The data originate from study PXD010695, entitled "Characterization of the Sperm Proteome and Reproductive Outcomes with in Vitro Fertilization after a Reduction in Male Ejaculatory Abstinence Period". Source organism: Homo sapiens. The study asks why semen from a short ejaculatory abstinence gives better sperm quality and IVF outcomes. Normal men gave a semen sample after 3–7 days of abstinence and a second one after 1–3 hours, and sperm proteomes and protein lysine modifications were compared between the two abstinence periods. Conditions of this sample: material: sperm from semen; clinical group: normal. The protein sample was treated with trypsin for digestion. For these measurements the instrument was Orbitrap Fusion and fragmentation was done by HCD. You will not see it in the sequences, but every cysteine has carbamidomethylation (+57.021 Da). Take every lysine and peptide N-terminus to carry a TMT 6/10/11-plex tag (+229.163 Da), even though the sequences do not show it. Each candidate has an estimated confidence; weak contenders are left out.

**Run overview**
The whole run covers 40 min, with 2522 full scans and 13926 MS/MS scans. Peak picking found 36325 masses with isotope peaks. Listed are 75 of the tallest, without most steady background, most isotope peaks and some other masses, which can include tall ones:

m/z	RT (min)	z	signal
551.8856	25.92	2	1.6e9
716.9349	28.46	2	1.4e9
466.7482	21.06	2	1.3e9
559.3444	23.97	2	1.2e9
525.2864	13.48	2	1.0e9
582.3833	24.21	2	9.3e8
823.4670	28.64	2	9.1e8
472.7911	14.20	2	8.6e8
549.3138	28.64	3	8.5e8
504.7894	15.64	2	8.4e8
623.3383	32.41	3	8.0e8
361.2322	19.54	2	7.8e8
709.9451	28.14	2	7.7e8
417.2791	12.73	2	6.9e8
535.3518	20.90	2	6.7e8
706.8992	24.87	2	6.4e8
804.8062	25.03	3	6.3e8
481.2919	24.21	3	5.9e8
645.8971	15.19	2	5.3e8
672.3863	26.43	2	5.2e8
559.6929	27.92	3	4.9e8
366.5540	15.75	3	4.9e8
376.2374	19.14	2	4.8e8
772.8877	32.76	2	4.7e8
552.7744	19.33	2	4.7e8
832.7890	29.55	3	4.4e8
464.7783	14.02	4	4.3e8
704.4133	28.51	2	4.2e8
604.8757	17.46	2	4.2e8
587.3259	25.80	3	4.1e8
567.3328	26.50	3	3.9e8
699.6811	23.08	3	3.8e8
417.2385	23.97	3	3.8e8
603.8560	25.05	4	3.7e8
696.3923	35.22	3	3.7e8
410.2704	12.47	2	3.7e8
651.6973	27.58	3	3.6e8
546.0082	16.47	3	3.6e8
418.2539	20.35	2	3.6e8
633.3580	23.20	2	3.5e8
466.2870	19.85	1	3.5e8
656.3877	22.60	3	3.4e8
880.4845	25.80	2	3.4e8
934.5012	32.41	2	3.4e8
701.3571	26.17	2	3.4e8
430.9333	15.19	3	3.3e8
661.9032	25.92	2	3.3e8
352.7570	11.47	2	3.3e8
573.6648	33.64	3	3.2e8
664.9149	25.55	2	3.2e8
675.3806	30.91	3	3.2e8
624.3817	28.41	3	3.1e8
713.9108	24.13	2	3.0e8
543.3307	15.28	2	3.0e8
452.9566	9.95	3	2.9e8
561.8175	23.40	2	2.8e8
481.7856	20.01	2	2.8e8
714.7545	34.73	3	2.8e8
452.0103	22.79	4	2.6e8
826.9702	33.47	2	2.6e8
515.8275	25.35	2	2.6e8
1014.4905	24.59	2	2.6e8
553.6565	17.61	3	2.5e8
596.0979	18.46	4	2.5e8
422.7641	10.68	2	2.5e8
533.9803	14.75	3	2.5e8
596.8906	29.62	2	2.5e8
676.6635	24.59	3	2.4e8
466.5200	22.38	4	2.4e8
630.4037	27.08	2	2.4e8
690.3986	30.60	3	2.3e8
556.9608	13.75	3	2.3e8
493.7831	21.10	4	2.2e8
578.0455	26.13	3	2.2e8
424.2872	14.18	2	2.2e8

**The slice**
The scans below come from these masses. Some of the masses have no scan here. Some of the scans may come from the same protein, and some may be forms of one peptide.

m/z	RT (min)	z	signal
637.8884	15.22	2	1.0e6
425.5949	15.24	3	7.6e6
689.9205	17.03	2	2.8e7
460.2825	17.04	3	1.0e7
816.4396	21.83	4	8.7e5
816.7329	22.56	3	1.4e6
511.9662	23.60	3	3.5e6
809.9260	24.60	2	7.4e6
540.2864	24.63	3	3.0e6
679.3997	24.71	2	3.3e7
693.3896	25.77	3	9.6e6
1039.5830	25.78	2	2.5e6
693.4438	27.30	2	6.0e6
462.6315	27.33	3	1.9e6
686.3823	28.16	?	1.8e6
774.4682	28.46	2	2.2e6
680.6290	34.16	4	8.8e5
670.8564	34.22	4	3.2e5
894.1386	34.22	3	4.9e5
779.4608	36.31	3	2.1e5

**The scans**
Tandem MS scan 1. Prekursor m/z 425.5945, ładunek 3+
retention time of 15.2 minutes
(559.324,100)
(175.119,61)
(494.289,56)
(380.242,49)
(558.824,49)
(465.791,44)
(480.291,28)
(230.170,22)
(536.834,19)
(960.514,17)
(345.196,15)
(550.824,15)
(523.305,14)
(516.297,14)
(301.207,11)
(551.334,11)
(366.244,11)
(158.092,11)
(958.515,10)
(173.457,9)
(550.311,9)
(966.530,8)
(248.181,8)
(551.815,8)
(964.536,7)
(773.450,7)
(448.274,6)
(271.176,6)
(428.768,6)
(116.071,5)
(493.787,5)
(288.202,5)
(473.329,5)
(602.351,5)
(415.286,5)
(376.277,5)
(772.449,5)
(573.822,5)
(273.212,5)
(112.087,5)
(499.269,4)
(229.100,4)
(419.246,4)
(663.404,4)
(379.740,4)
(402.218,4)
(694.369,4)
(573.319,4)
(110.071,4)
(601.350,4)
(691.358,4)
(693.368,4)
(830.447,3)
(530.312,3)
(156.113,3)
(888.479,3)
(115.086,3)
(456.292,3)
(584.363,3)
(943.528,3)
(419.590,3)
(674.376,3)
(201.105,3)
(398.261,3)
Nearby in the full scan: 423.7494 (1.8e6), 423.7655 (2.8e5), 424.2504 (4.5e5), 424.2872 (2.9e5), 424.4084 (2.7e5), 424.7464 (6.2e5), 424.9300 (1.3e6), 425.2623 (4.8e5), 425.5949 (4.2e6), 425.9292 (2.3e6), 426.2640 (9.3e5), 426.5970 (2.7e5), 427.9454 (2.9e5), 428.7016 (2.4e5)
Matched peaks:
175.119: y1 +R
288.202: y2 +L
419.246: y3 +M
516.297: y4 +P
465.791: y6(2+) +GK
345.196: b1 +D
402.218: b2 +G
380.242: b3(2+) +K
428.768: b4(2+) +P
494.289: b5(2+) +M
158.092: y1-NH3
271.176: y2-NH3
499.269: y4-NH3
419.590: prec-H2O(3+)
112.087: imm R-NH3
230.170: cleaved tag
Top hit: DGKPMLR
Confidence: high
Next best: none
Source protein: Serine-threonine kinase receptor-associated protein (STRAP, Q9Y3F4)

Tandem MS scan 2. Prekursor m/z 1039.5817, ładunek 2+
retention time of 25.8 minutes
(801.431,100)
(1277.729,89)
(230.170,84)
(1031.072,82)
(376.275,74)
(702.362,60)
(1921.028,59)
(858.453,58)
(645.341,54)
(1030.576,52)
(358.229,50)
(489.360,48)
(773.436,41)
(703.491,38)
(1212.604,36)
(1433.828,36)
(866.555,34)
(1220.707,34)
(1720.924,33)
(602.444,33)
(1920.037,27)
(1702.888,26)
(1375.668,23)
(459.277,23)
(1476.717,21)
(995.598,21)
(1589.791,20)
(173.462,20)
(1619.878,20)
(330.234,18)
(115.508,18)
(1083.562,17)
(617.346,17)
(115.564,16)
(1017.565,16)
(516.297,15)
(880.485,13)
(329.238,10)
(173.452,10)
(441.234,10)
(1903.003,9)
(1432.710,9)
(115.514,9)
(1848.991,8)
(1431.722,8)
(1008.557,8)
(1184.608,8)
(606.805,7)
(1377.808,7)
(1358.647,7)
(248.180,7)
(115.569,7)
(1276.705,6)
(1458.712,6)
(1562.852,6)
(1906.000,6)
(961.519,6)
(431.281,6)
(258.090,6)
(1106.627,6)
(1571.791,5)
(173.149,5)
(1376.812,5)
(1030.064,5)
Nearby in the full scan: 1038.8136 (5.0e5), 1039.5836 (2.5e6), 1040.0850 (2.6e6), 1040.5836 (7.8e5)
Matched peaks:
376.275: y1 +K
489.360: y2 +L
602.444: y3 +L
703.491: y4 +T
866.555: y5 +Y
995.598: y6 +E
1220.707: y8 +PQ
1277.729: y9 +G
1433.828: y11 +GV
1562.852: y12 +E
1619.878: y13 +G
1720.924: y14 +T
358.229: b1 +Q
459.277: b2 +T
516.297: b3 +G
645.341: b4 +E
702.362: b5 +G
801.431: b6 +V
858.453: b7 +G
1083.562: b9 +PQ
1212.604: b10 +E
1375.668: b11 +Y
1476.717: b12 +T
1589.791: b13 +L
1702.888: b14 +L
1106.627: y7-NH3
1358.647: b11-NH3
1458.712: b12-H2O
1571.791: b13-H2O
330.234: a1
431.281: a2
617.346: a4
773.436: a6
1184.608: a10
1030.576: prec-H2O(2+)
1031.072: prec-NH3(2+)
230.170: cleaved tag
Top hit: QTGEGVGPQEYTLLK
Confidence: high
Next best: none
Source protein: Leucine--tRNA ligase, cytoplasmic (LARS1, Q9P2J5)

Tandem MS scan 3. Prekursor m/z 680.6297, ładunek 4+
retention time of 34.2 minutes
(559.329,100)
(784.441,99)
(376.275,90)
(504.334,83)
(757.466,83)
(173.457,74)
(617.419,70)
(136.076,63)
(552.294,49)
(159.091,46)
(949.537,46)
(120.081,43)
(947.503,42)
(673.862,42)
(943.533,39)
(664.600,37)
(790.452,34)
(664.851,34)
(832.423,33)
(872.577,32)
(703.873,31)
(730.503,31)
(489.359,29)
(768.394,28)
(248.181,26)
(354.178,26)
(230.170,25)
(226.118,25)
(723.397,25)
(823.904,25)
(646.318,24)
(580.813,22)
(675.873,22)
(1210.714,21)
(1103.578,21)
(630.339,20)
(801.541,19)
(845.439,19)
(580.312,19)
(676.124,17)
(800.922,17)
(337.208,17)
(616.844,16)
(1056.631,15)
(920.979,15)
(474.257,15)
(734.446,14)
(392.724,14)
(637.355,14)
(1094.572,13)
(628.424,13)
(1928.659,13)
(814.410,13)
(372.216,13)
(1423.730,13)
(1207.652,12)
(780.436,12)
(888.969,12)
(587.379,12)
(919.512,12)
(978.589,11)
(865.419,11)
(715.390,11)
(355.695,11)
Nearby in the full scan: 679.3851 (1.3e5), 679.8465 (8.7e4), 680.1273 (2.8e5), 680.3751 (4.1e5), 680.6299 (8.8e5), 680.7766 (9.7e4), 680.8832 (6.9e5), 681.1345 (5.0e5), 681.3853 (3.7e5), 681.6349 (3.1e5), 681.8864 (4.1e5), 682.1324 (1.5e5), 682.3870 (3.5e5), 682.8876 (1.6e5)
Matched peaks:
376.275: y1 +K
504.334: y2 +Q
617.419: y3 +L
730.503: y4 +I
801.541: y5 +A
872.577: y6 +A
559.329: b3 +ITD
784.441: b5 +PQ
947.503: b6 +Y
1094.572: b7 +F
1207.652: b8 +L
1423.730: b10 +DT
919.512: a6
676.124: prec-H2O(4+)
354.178: PQQ internal
120.081: imm F
136.076: imm Y
230.170: cleaved tag
Top hit: ITDPQYFLDTPQQAAAILQK
Confidence: fairly high
Next best: none
Source protein: Putative hydroxypyruvate isomerase (HYI, Q5T013)

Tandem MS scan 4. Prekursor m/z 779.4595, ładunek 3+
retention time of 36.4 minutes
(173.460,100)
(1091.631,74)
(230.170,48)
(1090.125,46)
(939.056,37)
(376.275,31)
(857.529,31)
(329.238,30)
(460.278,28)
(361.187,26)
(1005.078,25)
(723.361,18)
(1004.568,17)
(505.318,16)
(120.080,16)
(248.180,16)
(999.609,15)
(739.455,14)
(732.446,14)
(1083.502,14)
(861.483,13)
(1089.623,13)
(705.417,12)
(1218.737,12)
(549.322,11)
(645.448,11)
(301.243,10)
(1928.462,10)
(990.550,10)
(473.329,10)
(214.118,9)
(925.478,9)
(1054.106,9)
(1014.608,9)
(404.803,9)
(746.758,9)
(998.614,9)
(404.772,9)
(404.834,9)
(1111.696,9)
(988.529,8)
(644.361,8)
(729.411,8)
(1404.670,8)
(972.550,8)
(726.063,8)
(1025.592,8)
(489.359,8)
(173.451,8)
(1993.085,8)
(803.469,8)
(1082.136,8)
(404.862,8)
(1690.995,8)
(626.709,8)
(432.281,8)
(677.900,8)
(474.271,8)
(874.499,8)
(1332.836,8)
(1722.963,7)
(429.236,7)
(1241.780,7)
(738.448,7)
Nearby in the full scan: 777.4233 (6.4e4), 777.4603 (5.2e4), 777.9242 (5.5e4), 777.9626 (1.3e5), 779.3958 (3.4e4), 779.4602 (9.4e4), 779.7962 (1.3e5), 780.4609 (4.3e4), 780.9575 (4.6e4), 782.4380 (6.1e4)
Matched peaks:
376.275: y1 +K
505.318: y2 +E
732.446: y4 +NL
861.483: y5 +E
1218.737: y6 +K
939.056: y12(2+)
1004.568: y13(2+) +M
329.238: b1 +V
460.278: b2 +M
803.469: b5 +PFV
874.499: b6 +A
738.448: b9(2+) +MIK
972.550: b13-NH3(2+)
301.243: a1
432.281: a2
120.080: imm F
230.170: cleaved tag
1005.078: y13(2+)+i
Top hit: VMPFVAMIKENLEK
Confidence: high
Next best: none
Source protein: Leucine--tRNA ligase, cytoplasmic (LARS1, Q9P2J5)

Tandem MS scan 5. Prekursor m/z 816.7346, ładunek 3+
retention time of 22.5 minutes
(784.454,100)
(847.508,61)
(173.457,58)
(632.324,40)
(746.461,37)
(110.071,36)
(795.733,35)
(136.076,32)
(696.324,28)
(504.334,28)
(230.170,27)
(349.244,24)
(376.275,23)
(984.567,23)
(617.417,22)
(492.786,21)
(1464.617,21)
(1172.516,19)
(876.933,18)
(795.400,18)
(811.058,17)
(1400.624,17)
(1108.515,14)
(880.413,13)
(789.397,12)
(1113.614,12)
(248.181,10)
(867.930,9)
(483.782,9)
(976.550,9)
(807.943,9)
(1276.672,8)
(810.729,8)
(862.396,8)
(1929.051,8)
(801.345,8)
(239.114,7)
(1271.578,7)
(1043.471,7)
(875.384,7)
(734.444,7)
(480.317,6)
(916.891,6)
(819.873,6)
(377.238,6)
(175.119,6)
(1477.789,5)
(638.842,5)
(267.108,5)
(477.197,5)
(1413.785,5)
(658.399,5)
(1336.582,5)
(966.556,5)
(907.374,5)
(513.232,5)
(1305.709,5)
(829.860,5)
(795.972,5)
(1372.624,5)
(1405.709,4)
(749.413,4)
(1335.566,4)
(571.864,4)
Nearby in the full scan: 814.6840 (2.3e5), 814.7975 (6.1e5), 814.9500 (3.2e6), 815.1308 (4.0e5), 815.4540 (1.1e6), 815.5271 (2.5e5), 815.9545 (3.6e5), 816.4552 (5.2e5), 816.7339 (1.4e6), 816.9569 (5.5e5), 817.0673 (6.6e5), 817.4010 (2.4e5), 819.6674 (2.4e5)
Matched peaks:
376.275: y1 +K
504.334: y2 +Q
617.417: y3 +L
746.461: y4 +E
847.508: y5 +T
984.567: y6 +H
492.786: y6(2+)
1113.614: y7 +E
1276.672: y8 +Y
638.842: y8(2+)
1405.709: y9 +E
876.933: y12(2+) +PSY
377.238: b1 +F
696.324: b4 +M(+15.99)GD
880.413: b6 +PS
1043.471: b7 +Y
1172.516: b8 +E
1335.566: b9 +Y
1464.617: b10 +E
801.345: b11(2+) +H
966.556: y6-H2O
483.782: y6-H2O(2+)
867.930: y12-H2O(2+)
632.324: b4-CH4SO
862.396: b6-H2O
1108.515: b8-CH4SO
1271.578: b9-CH4SO
1400.624: b10-CH4SO
907.374: b13-H2O(2+)
349.244: a1
795.400: prec-CH4SO(3+)
810.729: prec-H2O(3+)
811.058: prec-NH3(3+)
239.114: HT internal
267.108: EH internal
477.197: PSYE internal
110.071: imm H
136.076: imm Y
230.170: cleaved tag
795.733: prec-CH4SO(3+)+i
Top hit: FM(+15.99)GDPSYEYEHTELQK
Confidence: high
Next best: none
Source protein: Radial spoke head protein 9 homolog (RSPH9, Q9H1X1)

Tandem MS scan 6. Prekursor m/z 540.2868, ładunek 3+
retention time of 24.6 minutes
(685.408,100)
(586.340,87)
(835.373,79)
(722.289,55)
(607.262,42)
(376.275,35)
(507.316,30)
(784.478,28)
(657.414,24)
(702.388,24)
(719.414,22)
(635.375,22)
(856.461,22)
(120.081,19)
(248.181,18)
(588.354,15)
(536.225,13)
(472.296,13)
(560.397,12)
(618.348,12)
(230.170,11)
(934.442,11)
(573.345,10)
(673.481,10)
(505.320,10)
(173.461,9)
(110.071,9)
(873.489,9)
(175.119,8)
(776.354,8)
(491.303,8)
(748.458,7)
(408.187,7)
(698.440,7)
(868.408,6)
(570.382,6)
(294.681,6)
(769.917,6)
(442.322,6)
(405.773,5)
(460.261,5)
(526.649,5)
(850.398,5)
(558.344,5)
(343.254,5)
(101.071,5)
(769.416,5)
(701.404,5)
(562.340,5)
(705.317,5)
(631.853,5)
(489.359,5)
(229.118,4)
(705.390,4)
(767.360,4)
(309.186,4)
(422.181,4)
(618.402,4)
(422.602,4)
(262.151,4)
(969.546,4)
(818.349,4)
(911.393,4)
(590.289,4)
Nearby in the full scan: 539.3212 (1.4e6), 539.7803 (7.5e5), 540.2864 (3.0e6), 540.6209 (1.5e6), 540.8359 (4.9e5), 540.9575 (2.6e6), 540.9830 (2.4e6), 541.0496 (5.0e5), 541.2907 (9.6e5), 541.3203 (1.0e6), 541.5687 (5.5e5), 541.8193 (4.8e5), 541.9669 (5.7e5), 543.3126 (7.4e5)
Matched peaks:
175.119: y1 +R
262.151: y2 +S
422.181: y3 +C
536.225: y4 +N
607.262: y5 +A
722.289: y6 +D
835.373: y7 +L
934.442: y8 +V
343.254: b1 +I
472.296: b2 +E
586.340: b3 +N
685.408: b4 +V
784.478: b5 +V
818.349: y7-NH3
558.344: a3
657.414: a4
229.118: LD internal
230.170: cleaved tag
Top hit: IENVVLDANCSR
Confidence: high
Next best: none
Source protein: Polyadenylate-binding protein-interacting protein 1 (PAIP1, Q9H074)
Likely also present: VLQQFADNDVSR, charge 3, m/z 540.96; its peaks: b2 442.322, b3 570.382, y5 590.289, b4 698.440, y6 705.317, y7 776.354

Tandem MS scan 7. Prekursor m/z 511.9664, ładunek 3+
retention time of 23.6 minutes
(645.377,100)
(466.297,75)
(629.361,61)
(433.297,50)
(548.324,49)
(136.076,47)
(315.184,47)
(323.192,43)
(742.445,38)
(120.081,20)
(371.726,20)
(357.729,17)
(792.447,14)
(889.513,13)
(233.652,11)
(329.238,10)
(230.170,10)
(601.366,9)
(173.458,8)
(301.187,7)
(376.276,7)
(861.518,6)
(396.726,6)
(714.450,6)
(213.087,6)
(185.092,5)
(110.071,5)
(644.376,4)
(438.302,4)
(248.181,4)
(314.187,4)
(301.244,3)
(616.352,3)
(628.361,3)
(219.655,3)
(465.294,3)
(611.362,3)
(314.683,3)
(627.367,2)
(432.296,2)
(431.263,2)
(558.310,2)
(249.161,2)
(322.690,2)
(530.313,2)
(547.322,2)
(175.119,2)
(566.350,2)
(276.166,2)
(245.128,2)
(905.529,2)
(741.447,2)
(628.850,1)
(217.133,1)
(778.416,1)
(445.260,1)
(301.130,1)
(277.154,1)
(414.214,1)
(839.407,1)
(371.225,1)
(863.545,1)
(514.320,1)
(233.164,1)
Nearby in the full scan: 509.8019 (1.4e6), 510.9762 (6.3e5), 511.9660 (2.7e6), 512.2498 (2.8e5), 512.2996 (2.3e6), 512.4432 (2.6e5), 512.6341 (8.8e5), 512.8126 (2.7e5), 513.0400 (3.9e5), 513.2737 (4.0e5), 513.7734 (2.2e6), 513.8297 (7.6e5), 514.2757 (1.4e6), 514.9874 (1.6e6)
Matched peaks:
376.276: y1 +K
433.297: y2 +G
548.324: y3 +D
645.377: y4 +P
323.192: y4(2+)
792.447: y5 +F
396.726: y5(2+)
905.529: y6 +L
329.238: b1 +V
466.297: b2 +H
233.652: b2(2+)
629.361: b3 +Y
315.184: b3(2+)
742.445: b4 +L
371.726: b4(2+)
889.513: b5 +F
445.260: b5(2+)
530.313: y3-H2O
627.367: y4-H2O
314.187: y4-H2O(2+)
301.244: a1
438.302: a2
601.366: a3
714.450: a4
861.518: a5
185.092: PD-CO internal
213.087: PD internal
217.133: FP-CO internal
245.128: FP internal
249.161: YL-CO internal
277.154: YL internal
301.130: HY internal
414.214: HYL internal
110.071: imm H
120.081: imm F
136.076: imm Y
230.170: cleaved tag
Top hit: VHYLFPDGK
Confidence: high
Next best: none
Source protein: Protein DPCD (DPCD, Q9BVM2)

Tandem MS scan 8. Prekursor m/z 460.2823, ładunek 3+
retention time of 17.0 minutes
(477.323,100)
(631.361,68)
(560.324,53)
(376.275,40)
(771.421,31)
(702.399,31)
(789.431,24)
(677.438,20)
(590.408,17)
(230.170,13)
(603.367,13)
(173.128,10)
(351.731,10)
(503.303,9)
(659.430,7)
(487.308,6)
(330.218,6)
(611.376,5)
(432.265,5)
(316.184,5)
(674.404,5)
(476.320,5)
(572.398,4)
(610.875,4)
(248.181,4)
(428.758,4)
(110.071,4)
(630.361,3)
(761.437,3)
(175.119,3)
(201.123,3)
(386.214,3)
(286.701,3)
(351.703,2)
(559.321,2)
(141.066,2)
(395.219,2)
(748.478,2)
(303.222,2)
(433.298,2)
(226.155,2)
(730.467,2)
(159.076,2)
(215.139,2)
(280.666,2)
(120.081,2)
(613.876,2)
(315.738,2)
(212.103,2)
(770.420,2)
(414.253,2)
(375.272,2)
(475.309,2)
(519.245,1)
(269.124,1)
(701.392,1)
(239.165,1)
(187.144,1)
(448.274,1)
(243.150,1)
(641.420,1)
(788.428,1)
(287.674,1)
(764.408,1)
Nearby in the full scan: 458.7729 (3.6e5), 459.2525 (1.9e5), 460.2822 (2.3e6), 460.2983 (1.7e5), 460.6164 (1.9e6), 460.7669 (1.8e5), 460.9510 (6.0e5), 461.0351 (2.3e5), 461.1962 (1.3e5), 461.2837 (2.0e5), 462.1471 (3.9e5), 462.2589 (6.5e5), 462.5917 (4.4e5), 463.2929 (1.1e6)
Matched peaks:
376.275: y1 +K
477.323: y2 +T
239.165: y2(2+)
590.408: y3 +L
677.438: y4 +S
748.478: y5 +A
432.265: b2 +TT
503.303: b3 +A
560.324: b4 +G
631.361: b5 +A
702.399: b6 +A
789.431: b7 +S
572.398: y3-H2O
286.701: y3-H2O(2+)
659.430: y4-H2O
330.218: y4-H2O(2+)
730.467: y5-H2O
414.253: b2-H2O
771.421: b7-H2O
303.222: a1
475.309: a3
603.367: a5
674.404: a6
761.437: a7
141.066: AS-H2O internal
159.076: AS internal
173.128: SL-CO internal
187.144: LT-CO internal
201.123: SL internal
215.139: LT internal
230.170: cleaved tag
Top hit: TTAGAASLTK
Confidence: high
Next best: none
Source protein: Protein Flattop (CFAP126, Q5VTH2)

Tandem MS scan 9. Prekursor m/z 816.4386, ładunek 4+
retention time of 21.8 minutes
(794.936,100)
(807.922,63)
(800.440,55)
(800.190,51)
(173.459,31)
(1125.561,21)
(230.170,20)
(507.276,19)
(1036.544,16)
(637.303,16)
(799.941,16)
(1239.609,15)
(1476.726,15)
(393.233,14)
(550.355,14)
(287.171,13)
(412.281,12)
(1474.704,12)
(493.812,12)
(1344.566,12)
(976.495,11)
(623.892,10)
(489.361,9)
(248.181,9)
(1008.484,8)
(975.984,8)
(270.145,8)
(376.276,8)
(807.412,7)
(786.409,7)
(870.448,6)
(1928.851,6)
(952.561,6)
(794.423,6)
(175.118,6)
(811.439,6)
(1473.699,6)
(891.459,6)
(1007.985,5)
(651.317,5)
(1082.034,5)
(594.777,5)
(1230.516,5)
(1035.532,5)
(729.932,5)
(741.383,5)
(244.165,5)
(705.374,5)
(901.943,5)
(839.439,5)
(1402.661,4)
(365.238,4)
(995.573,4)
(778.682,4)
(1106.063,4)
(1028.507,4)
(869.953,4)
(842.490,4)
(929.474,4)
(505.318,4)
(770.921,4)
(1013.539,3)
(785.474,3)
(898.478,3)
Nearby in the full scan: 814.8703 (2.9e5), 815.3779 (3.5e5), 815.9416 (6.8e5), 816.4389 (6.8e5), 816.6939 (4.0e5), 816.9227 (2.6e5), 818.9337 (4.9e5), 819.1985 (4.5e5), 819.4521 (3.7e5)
Matched peaks:
376.276: y1 +K
505.318: y2 +E
901.943: y11(2+)
1007.985: y13(2+) +PD
412.281: b3(2+) +KVH
493.812: b4(2+) +Y
550.355: b5(2+) +L
623.892: b6(2+) +F
729.932: b8(2+) +PD
869.953: y11-CH4SO(2+)
975.984: y13-CH4SO(2+)
799.941: prec-CH4SO(4+)
811.439: prec-H2O(4+)
230.170: cleaved tag
800.190: prec-CH4SO(4+)+i
800.440: prec-CH4SO(4+)+2i
870.448: y11-CH4SO(2+)+i
976.495: y13-CH4SO(2+)+i
1008.484: y13(2+)+i
Top hit: KVHYLFPDGKEM(+15.99)AEEYDEK at M+2
Confidence: medium
Next best: none
Source protein: Protein DPCD (DPCD, Q9BVM2), if the peptide is right

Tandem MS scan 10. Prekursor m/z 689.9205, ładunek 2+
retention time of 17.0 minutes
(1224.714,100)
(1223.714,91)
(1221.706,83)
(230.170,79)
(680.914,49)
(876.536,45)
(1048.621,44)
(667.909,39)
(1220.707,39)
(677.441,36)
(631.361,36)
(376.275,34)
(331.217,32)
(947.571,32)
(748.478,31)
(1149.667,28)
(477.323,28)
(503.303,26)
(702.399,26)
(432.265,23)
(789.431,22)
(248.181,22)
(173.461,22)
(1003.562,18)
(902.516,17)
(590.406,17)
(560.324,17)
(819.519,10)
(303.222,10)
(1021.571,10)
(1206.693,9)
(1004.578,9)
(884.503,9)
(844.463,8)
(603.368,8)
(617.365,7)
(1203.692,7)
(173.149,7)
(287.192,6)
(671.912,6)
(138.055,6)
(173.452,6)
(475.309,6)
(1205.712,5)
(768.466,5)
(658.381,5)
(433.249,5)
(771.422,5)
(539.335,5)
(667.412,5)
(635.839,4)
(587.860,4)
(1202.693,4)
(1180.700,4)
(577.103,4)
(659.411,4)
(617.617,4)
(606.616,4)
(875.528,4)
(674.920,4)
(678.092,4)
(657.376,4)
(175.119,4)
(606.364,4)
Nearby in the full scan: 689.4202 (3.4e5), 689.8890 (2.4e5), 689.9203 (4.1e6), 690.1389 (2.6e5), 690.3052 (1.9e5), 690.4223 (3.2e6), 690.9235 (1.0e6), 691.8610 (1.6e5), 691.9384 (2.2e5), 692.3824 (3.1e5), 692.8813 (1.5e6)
Same neutral mass as scan 8, in a different charge state and at about the same time. The peaks in common include scan 8's b5, b6, b7, y1, y2, y3, y4 and y5.
Matched peaks:
376.275: y1 +K
477.323: y2 +T
590.406: y3 +L
677.441: y4 +S
748.478: y5 +A
819.519: y6 +A
876.536: y7 +G
947.571: y8 +A
1048.621: y9 +T
331.217: b1 +T
432.265: b2 +T
503.303: b3 +A
560.324: b4 +G
631.361: b5 +A
702.399: b6 +A
789.431: b7 +S
902.516: b8 +L
1003.562: b9 +T
771.422: b7-H2O
884.503: b8-H2O
303.222: a1
475.309: a3
603.368: a5
680.914: prec-H2O(2+)
230.170: cleaved tag
Top hit: TTAGAASLTK
Confidence: high
Next best: none
Source protein: Protein Flattop (CFAP126, Q5VTH2)

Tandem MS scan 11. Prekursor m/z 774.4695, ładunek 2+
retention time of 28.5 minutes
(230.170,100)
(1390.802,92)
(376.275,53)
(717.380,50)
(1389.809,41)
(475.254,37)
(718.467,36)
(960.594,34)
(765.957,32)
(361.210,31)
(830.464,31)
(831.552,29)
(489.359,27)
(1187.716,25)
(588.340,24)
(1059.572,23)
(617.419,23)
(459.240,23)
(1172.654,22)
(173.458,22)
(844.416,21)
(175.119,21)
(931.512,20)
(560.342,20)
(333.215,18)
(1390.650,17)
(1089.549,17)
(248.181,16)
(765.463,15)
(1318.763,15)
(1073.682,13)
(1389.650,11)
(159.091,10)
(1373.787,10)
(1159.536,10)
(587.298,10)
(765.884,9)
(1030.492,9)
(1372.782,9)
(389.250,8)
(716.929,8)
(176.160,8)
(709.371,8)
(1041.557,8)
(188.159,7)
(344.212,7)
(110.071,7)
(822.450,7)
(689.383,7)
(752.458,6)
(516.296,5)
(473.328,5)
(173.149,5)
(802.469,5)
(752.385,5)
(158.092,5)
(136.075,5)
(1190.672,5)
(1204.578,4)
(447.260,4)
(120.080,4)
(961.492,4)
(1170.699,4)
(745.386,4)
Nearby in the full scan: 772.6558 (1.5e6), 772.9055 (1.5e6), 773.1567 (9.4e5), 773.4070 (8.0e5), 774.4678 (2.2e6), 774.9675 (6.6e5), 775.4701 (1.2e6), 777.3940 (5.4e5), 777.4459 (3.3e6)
Matched peaks:
376.275: y1 +K
489.359: y2 +L
617.419: y3 +Q
718.467: y4 +T
831.552: y5 +L
960.594: y6 +E
1073.682: y7 +I
1187.716: y8 +N
361.210: b1 +M
475.254: b2 +N
588.340: b3 +I
717.380: b4 +E
830.464: b5 +L
931.512: b6 +T
1059.572: b7 +Q
1172.654: b8 +L
1170.699: y8-NH3
1041.557: b7-H2O
333.215: a1
447.260: a2
560.342: a3
689.383: a4
802.469: a5
765.463: prec-H2O(2+)
765.957: prec-NH3(2+)
230.170: cleaved tag
Top hit: MNIELTQLK
Confidence: high
Next best: none
Source protein: Intermembrane lipid transfer protein VPS13C (VPS13C, Q709C8)

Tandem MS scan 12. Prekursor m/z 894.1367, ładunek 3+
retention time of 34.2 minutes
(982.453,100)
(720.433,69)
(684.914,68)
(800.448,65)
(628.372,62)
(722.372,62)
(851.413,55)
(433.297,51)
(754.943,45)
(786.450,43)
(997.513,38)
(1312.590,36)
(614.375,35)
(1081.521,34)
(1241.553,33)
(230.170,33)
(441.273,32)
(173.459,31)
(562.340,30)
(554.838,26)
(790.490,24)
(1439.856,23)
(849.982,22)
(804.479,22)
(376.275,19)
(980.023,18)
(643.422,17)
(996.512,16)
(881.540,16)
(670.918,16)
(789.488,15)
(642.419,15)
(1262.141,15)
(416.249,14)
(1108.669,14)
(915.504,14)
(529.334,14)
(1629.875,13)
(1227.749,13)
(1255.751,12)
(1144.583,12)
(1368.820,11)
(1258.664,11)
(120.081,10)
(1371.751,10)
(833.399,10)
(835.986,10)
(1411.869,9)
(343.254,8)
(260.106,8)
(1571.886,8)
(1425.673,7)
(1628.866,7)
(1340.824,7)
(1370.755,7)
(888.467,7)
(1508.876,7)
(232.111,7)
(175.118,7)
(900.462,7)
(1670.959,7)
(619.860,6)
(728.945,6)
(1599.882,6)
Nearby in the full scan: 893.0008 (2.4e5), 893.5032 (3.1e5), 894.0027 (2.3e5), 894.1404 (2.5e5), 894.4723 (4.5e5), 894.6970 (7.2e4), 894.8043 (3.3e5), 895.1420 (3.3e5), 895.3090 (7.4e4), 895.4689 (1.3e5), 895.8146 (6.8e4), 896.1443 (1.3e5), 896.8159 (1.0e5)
Matched peaks:
376.275: y1 +K
433.297: y2 +G
562.340: y3 +E
722.372: y4 +C
851.413: y5 +E
982.453: y6 +M
1081.521: y7 +V
1241.553: y8 +C
1312.590: y9 +A
1425.673: y10 +L
343.254: b1 +L
881.540: b6
441.273: b6(2+)
1108.669: b8 +IN
554.838: b8(2+)
628.372: b9(2+) +F
1368.820: b10 +L
684.914: b10(2+)
1439.856: b11 +A
720.433: b11(2+)
1599.882: b12 +C
800.448: b12(2+)
849.982: b13(2+) +V
915.504: b14(2+) +M
980.023: b15(2+) +E
833.399: y5-H2O
619.860: b9-NH3(2+)
1340.824: a10
1411.869: a11
1571.886: a12
888.467: prec-NH3(3+)
232.111: CV-CO internal
260.106: CV internal
120.081: imm F
230.170: cleaved tag
Top hit: LVRPADINFLACVMECEGK
Confidence: high
Next best: none
Source protein: Proenkephalin-A (PENK, P01210)

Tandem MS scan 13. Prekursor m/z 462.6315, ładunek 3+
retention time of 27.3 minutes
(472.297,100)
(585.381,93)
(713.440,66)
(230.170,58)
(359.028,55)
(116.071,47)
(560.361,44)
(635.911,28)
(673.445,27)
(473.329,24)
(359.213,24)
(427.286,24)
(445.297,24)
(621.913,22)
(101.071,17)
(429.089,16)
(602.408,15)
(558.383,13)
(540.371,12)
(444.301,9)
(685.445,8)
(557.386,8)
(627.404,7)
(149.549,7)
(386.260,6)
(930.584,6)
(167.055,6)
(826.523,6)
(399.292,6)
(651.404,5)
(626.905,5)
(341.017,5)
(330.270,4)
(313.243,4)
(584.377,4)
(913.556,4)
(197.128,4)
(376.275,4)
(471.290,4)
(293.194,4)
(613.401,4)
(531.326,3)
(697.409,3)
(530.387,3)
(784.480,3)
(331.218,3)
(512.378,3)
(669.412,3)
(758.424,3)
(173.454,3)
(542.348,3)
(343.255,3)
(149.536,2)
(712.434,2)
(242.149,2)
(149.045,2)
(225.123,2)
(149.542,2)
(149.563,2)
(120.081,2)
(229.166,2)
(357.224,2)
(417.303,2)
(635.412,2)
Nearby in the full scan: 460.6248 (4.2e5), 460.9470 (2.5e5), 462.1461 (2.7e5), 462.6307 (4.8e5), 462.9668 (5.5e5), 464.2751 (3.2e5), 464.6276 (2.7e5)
Matched peaks:
116.071: y1 +P
473.329: y2 +K
560.361: y3 +S
673.445: y4 +L
359.213: b1 +E
472.297: b2 +L
585.381: b3 +L
713.440: b4 +Q
826.523: b5 +L
913.556: b6 +S
635.911: b7(2+) +K
542.348: y3-H2O
784.480: y5-NH3
626.905: b7-H2O(2+)
331.218: a1
444.301: a2
557.386: a3
685.445: a4
242.149: LQ internal
417.303: SK-CO internal
427.286: SK-H2O internal
445.297: SK internal
540.371: LSK-H2O internal
558.383: LSK internal
101.071: imm Q
230.170: cleaved tag
627.404: b7-H2O(2+)+i
Top hit: ELLQLSKP
Confidence: high
Next best: none
Source protein: Proenkephalin-A (PENK, P01210)

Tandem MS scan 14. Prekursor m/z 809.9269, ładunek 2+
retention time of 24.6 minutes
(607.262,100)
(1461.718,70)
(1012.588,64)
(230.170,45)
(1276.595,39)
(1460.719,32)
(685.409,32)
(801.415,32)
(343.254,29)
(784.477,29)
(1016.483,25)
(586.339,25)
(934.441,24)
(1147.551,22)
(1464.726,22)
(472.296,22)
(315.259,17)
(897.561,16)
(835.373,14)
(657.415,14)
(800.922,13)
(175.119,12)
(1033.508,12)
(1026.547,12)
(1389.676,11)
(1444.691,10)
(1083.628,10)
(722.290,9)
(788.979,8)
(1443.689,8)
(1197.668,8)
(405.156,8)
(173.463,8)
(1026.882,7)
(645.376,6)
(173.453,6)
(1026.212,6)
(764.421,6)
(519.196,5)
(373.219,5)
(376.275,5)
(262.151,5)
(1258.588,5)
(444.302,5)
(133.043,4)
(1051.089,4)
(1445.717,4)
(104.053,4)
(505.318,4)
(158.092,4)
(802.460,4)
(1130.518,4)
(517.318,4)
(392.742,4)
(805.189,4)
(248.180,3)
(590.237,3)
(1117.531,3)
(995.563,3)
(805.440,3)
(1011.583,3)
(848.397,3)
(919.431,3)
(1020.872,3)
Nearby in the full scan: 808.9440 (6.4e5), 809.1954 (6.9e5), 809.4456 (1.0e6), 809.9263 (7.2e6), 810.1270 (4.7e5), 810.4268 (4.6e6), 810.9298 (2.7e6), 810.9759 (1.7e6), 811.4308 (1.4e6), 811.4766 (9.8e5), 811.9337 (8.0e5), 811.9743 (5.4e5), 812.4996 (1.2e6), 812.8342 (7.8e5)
The same neutral mass as scan 6, in a different charge state and at about the same time. Shared peaks include scan 6's b4, b5, y1, y2, y5, y6, y7 and y8.
Matched peaks:
175.119: y1 +R
262.151: y2 +S
607.262: y5 +ANC
722.290: y6 +D
835.373: y7 +L
934.441: y8 +V
1033.508: y9 +V
1147.551: y10 +N
1276.595: y11 +E
343.254: b1 +I
472.296: b2 +E
586.339: b3 +N
685.409: b4 +V
784.477: b5 +V
897.561: b6 +L
1012.588: b7 +D
1083.628: b8 +A
1197.668: b9 +N
158.092: y1-NH3
405.156: y3-NH3
519.196: y4-NH3
590.237: y5-NH3
1016.483: y9-NH3
1130.518: y10-NH3
1258.588: y11-H2O
995.563: b7-NH3
315.259: a1
444.302: a2
657.415: a4
800.922: prec-H2O(2+)
801.415: prec-NH3(2+)
133.043: imm C(cam)
230.170: cleaved tag
Top hit: IENVVLDANCSR
Confidence: high
Next best: none
Source protein: Polyadenylate-binding protein-interacting protein 1 (PAIP1, Q9H074)

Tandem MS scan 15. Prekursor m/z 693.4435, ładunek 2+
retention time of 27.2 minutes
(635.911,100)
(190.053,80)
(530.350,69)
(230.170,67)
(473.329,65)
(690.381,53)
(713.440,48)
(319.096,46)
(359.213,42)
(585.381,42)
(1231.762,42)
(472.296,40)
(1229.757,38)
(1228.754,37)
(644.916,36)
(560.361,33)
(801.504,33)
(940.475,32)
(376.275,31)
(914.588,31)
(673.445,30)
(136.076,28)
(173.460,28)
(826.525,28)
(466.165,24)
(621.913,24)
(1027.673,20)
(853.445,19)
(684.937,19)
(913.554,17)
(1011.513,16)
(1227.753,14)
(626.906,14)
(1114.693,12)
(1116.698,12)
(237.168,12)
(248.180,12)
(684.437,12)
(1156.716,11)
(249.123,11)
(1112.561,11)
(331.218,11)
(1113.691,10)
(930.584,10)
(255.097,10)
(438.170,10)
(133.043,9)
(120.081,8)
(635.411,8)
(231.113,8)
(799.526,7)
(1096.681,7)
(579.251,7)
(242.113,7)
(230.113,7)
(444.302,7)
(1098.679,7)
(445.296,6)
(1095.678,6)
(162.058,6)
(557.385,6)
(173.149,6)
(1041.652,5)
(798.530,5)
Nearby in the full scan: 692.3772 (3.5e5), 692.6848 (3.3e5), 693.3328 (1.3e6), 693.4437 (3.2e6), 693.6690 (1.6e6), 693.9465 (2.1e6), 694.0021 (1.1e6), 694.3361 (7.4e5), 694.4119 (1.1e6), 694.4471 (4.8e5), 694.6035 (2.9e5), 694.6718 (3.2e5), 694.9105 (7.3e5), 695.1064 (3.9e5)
The same neutral mass as scan 13, at another charge and at about the same time. The peaks in common include that scan's b3, b4, b5, b6, b7(2+), y2, y3 and y4.
Matched peaks:
473.329: y2 +KP
560.361: y3 +S
673.445: y4 +L
801.504: y5 +Q
914.588: y6 +L
1027.673: y7 +L
359.213: b1 +E
472.296: b2 +L
585.381: b3 +L
713.440: b4 +Q
826.525: b5 +L
913.554: b6 +S
635.911: b7(2+) +K
626.906: b7-H2O(2+)
331.218: a1
444.302: a2
557.385: a3
798.530: a5
684.437: prec-H2O(2+)
230.170: cleaved tag
684.937: prec-H2O(2+)+i
Top hit: ELLQLSKP
Confidence: high
Next best: none
Source protein: Proenkephalin-A (PENK, P01210)

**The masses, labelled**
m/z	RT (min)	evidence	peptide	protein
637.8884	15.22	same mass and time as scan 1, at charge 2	DGKPMLR	STRAP
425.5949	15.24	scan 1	DGKPMLR	STRAP
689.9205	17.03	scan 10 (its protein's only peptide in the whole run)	TTAGAASLTK	CFAP126 (rests on one peptide)
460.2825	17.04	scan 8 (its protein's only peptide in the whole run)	TTAGAASLTK	CFAP126 (rests on one peptide)
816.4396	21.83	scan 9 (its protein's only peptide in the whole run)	KVHYLFPDGKEM(+15.99)AEEYDEK at M+2 (uncertain)	DPCD, if the peptide is right (rests on one peptide)
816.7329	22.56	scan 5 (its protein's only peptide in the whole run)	FM(+15.99)GDPSYEYEHTELQK	RSPH9 (rests on one peptide)
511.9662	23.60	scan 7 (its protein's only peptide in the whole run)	VHYLFPDGK	DPCD (rests on one peptide)
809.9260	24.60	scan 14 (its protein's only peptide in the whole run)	IENVVLDANCSR	PAIP1 (rests on one peptide)
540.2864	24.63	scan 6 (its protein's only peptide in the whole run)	IENVVLDANCSR	PAIP1 (rests on one peptide)
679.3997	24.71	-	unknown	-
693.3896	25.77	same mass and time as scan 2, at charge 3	QTGEGVGPQEYTLLK	LARS1
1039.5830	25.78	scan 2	QTGEGVGPQEYTLLK	LARS1
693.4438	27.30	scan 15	ELLQLSKP	PENK
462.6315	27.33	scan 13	ELLQLSKP	PENK
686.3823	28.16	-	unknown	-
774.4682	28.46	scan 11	MNIELTQLK	VPS13C
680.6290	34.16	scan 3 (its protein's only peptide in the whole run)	ITDPQYFLDTPQQAAAILQK	HYI (rests on one peptide)
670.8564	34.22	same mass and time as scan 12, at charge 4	LVRPADINFLACVMECEGK	PENK
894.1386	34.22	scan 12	LVRPADINFLACVMECEGK	PENK
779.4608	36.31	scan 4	VMPFVAMIKENLEK	LARS1

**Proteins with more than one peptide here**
- Scans 2 and 4: 2 peptides of Leucine--tRNA ligase, cytoplasmic (LARS1, Q9P2J5). These scans cover residues 254-268 and 989-1002 of its 1176 residues.
- Scans 12, 13 and 15: 2 peptides of Proenkephalin-A (PENK, P01210). These scans cover residues 37-55 and 67-74 of its 267 residues.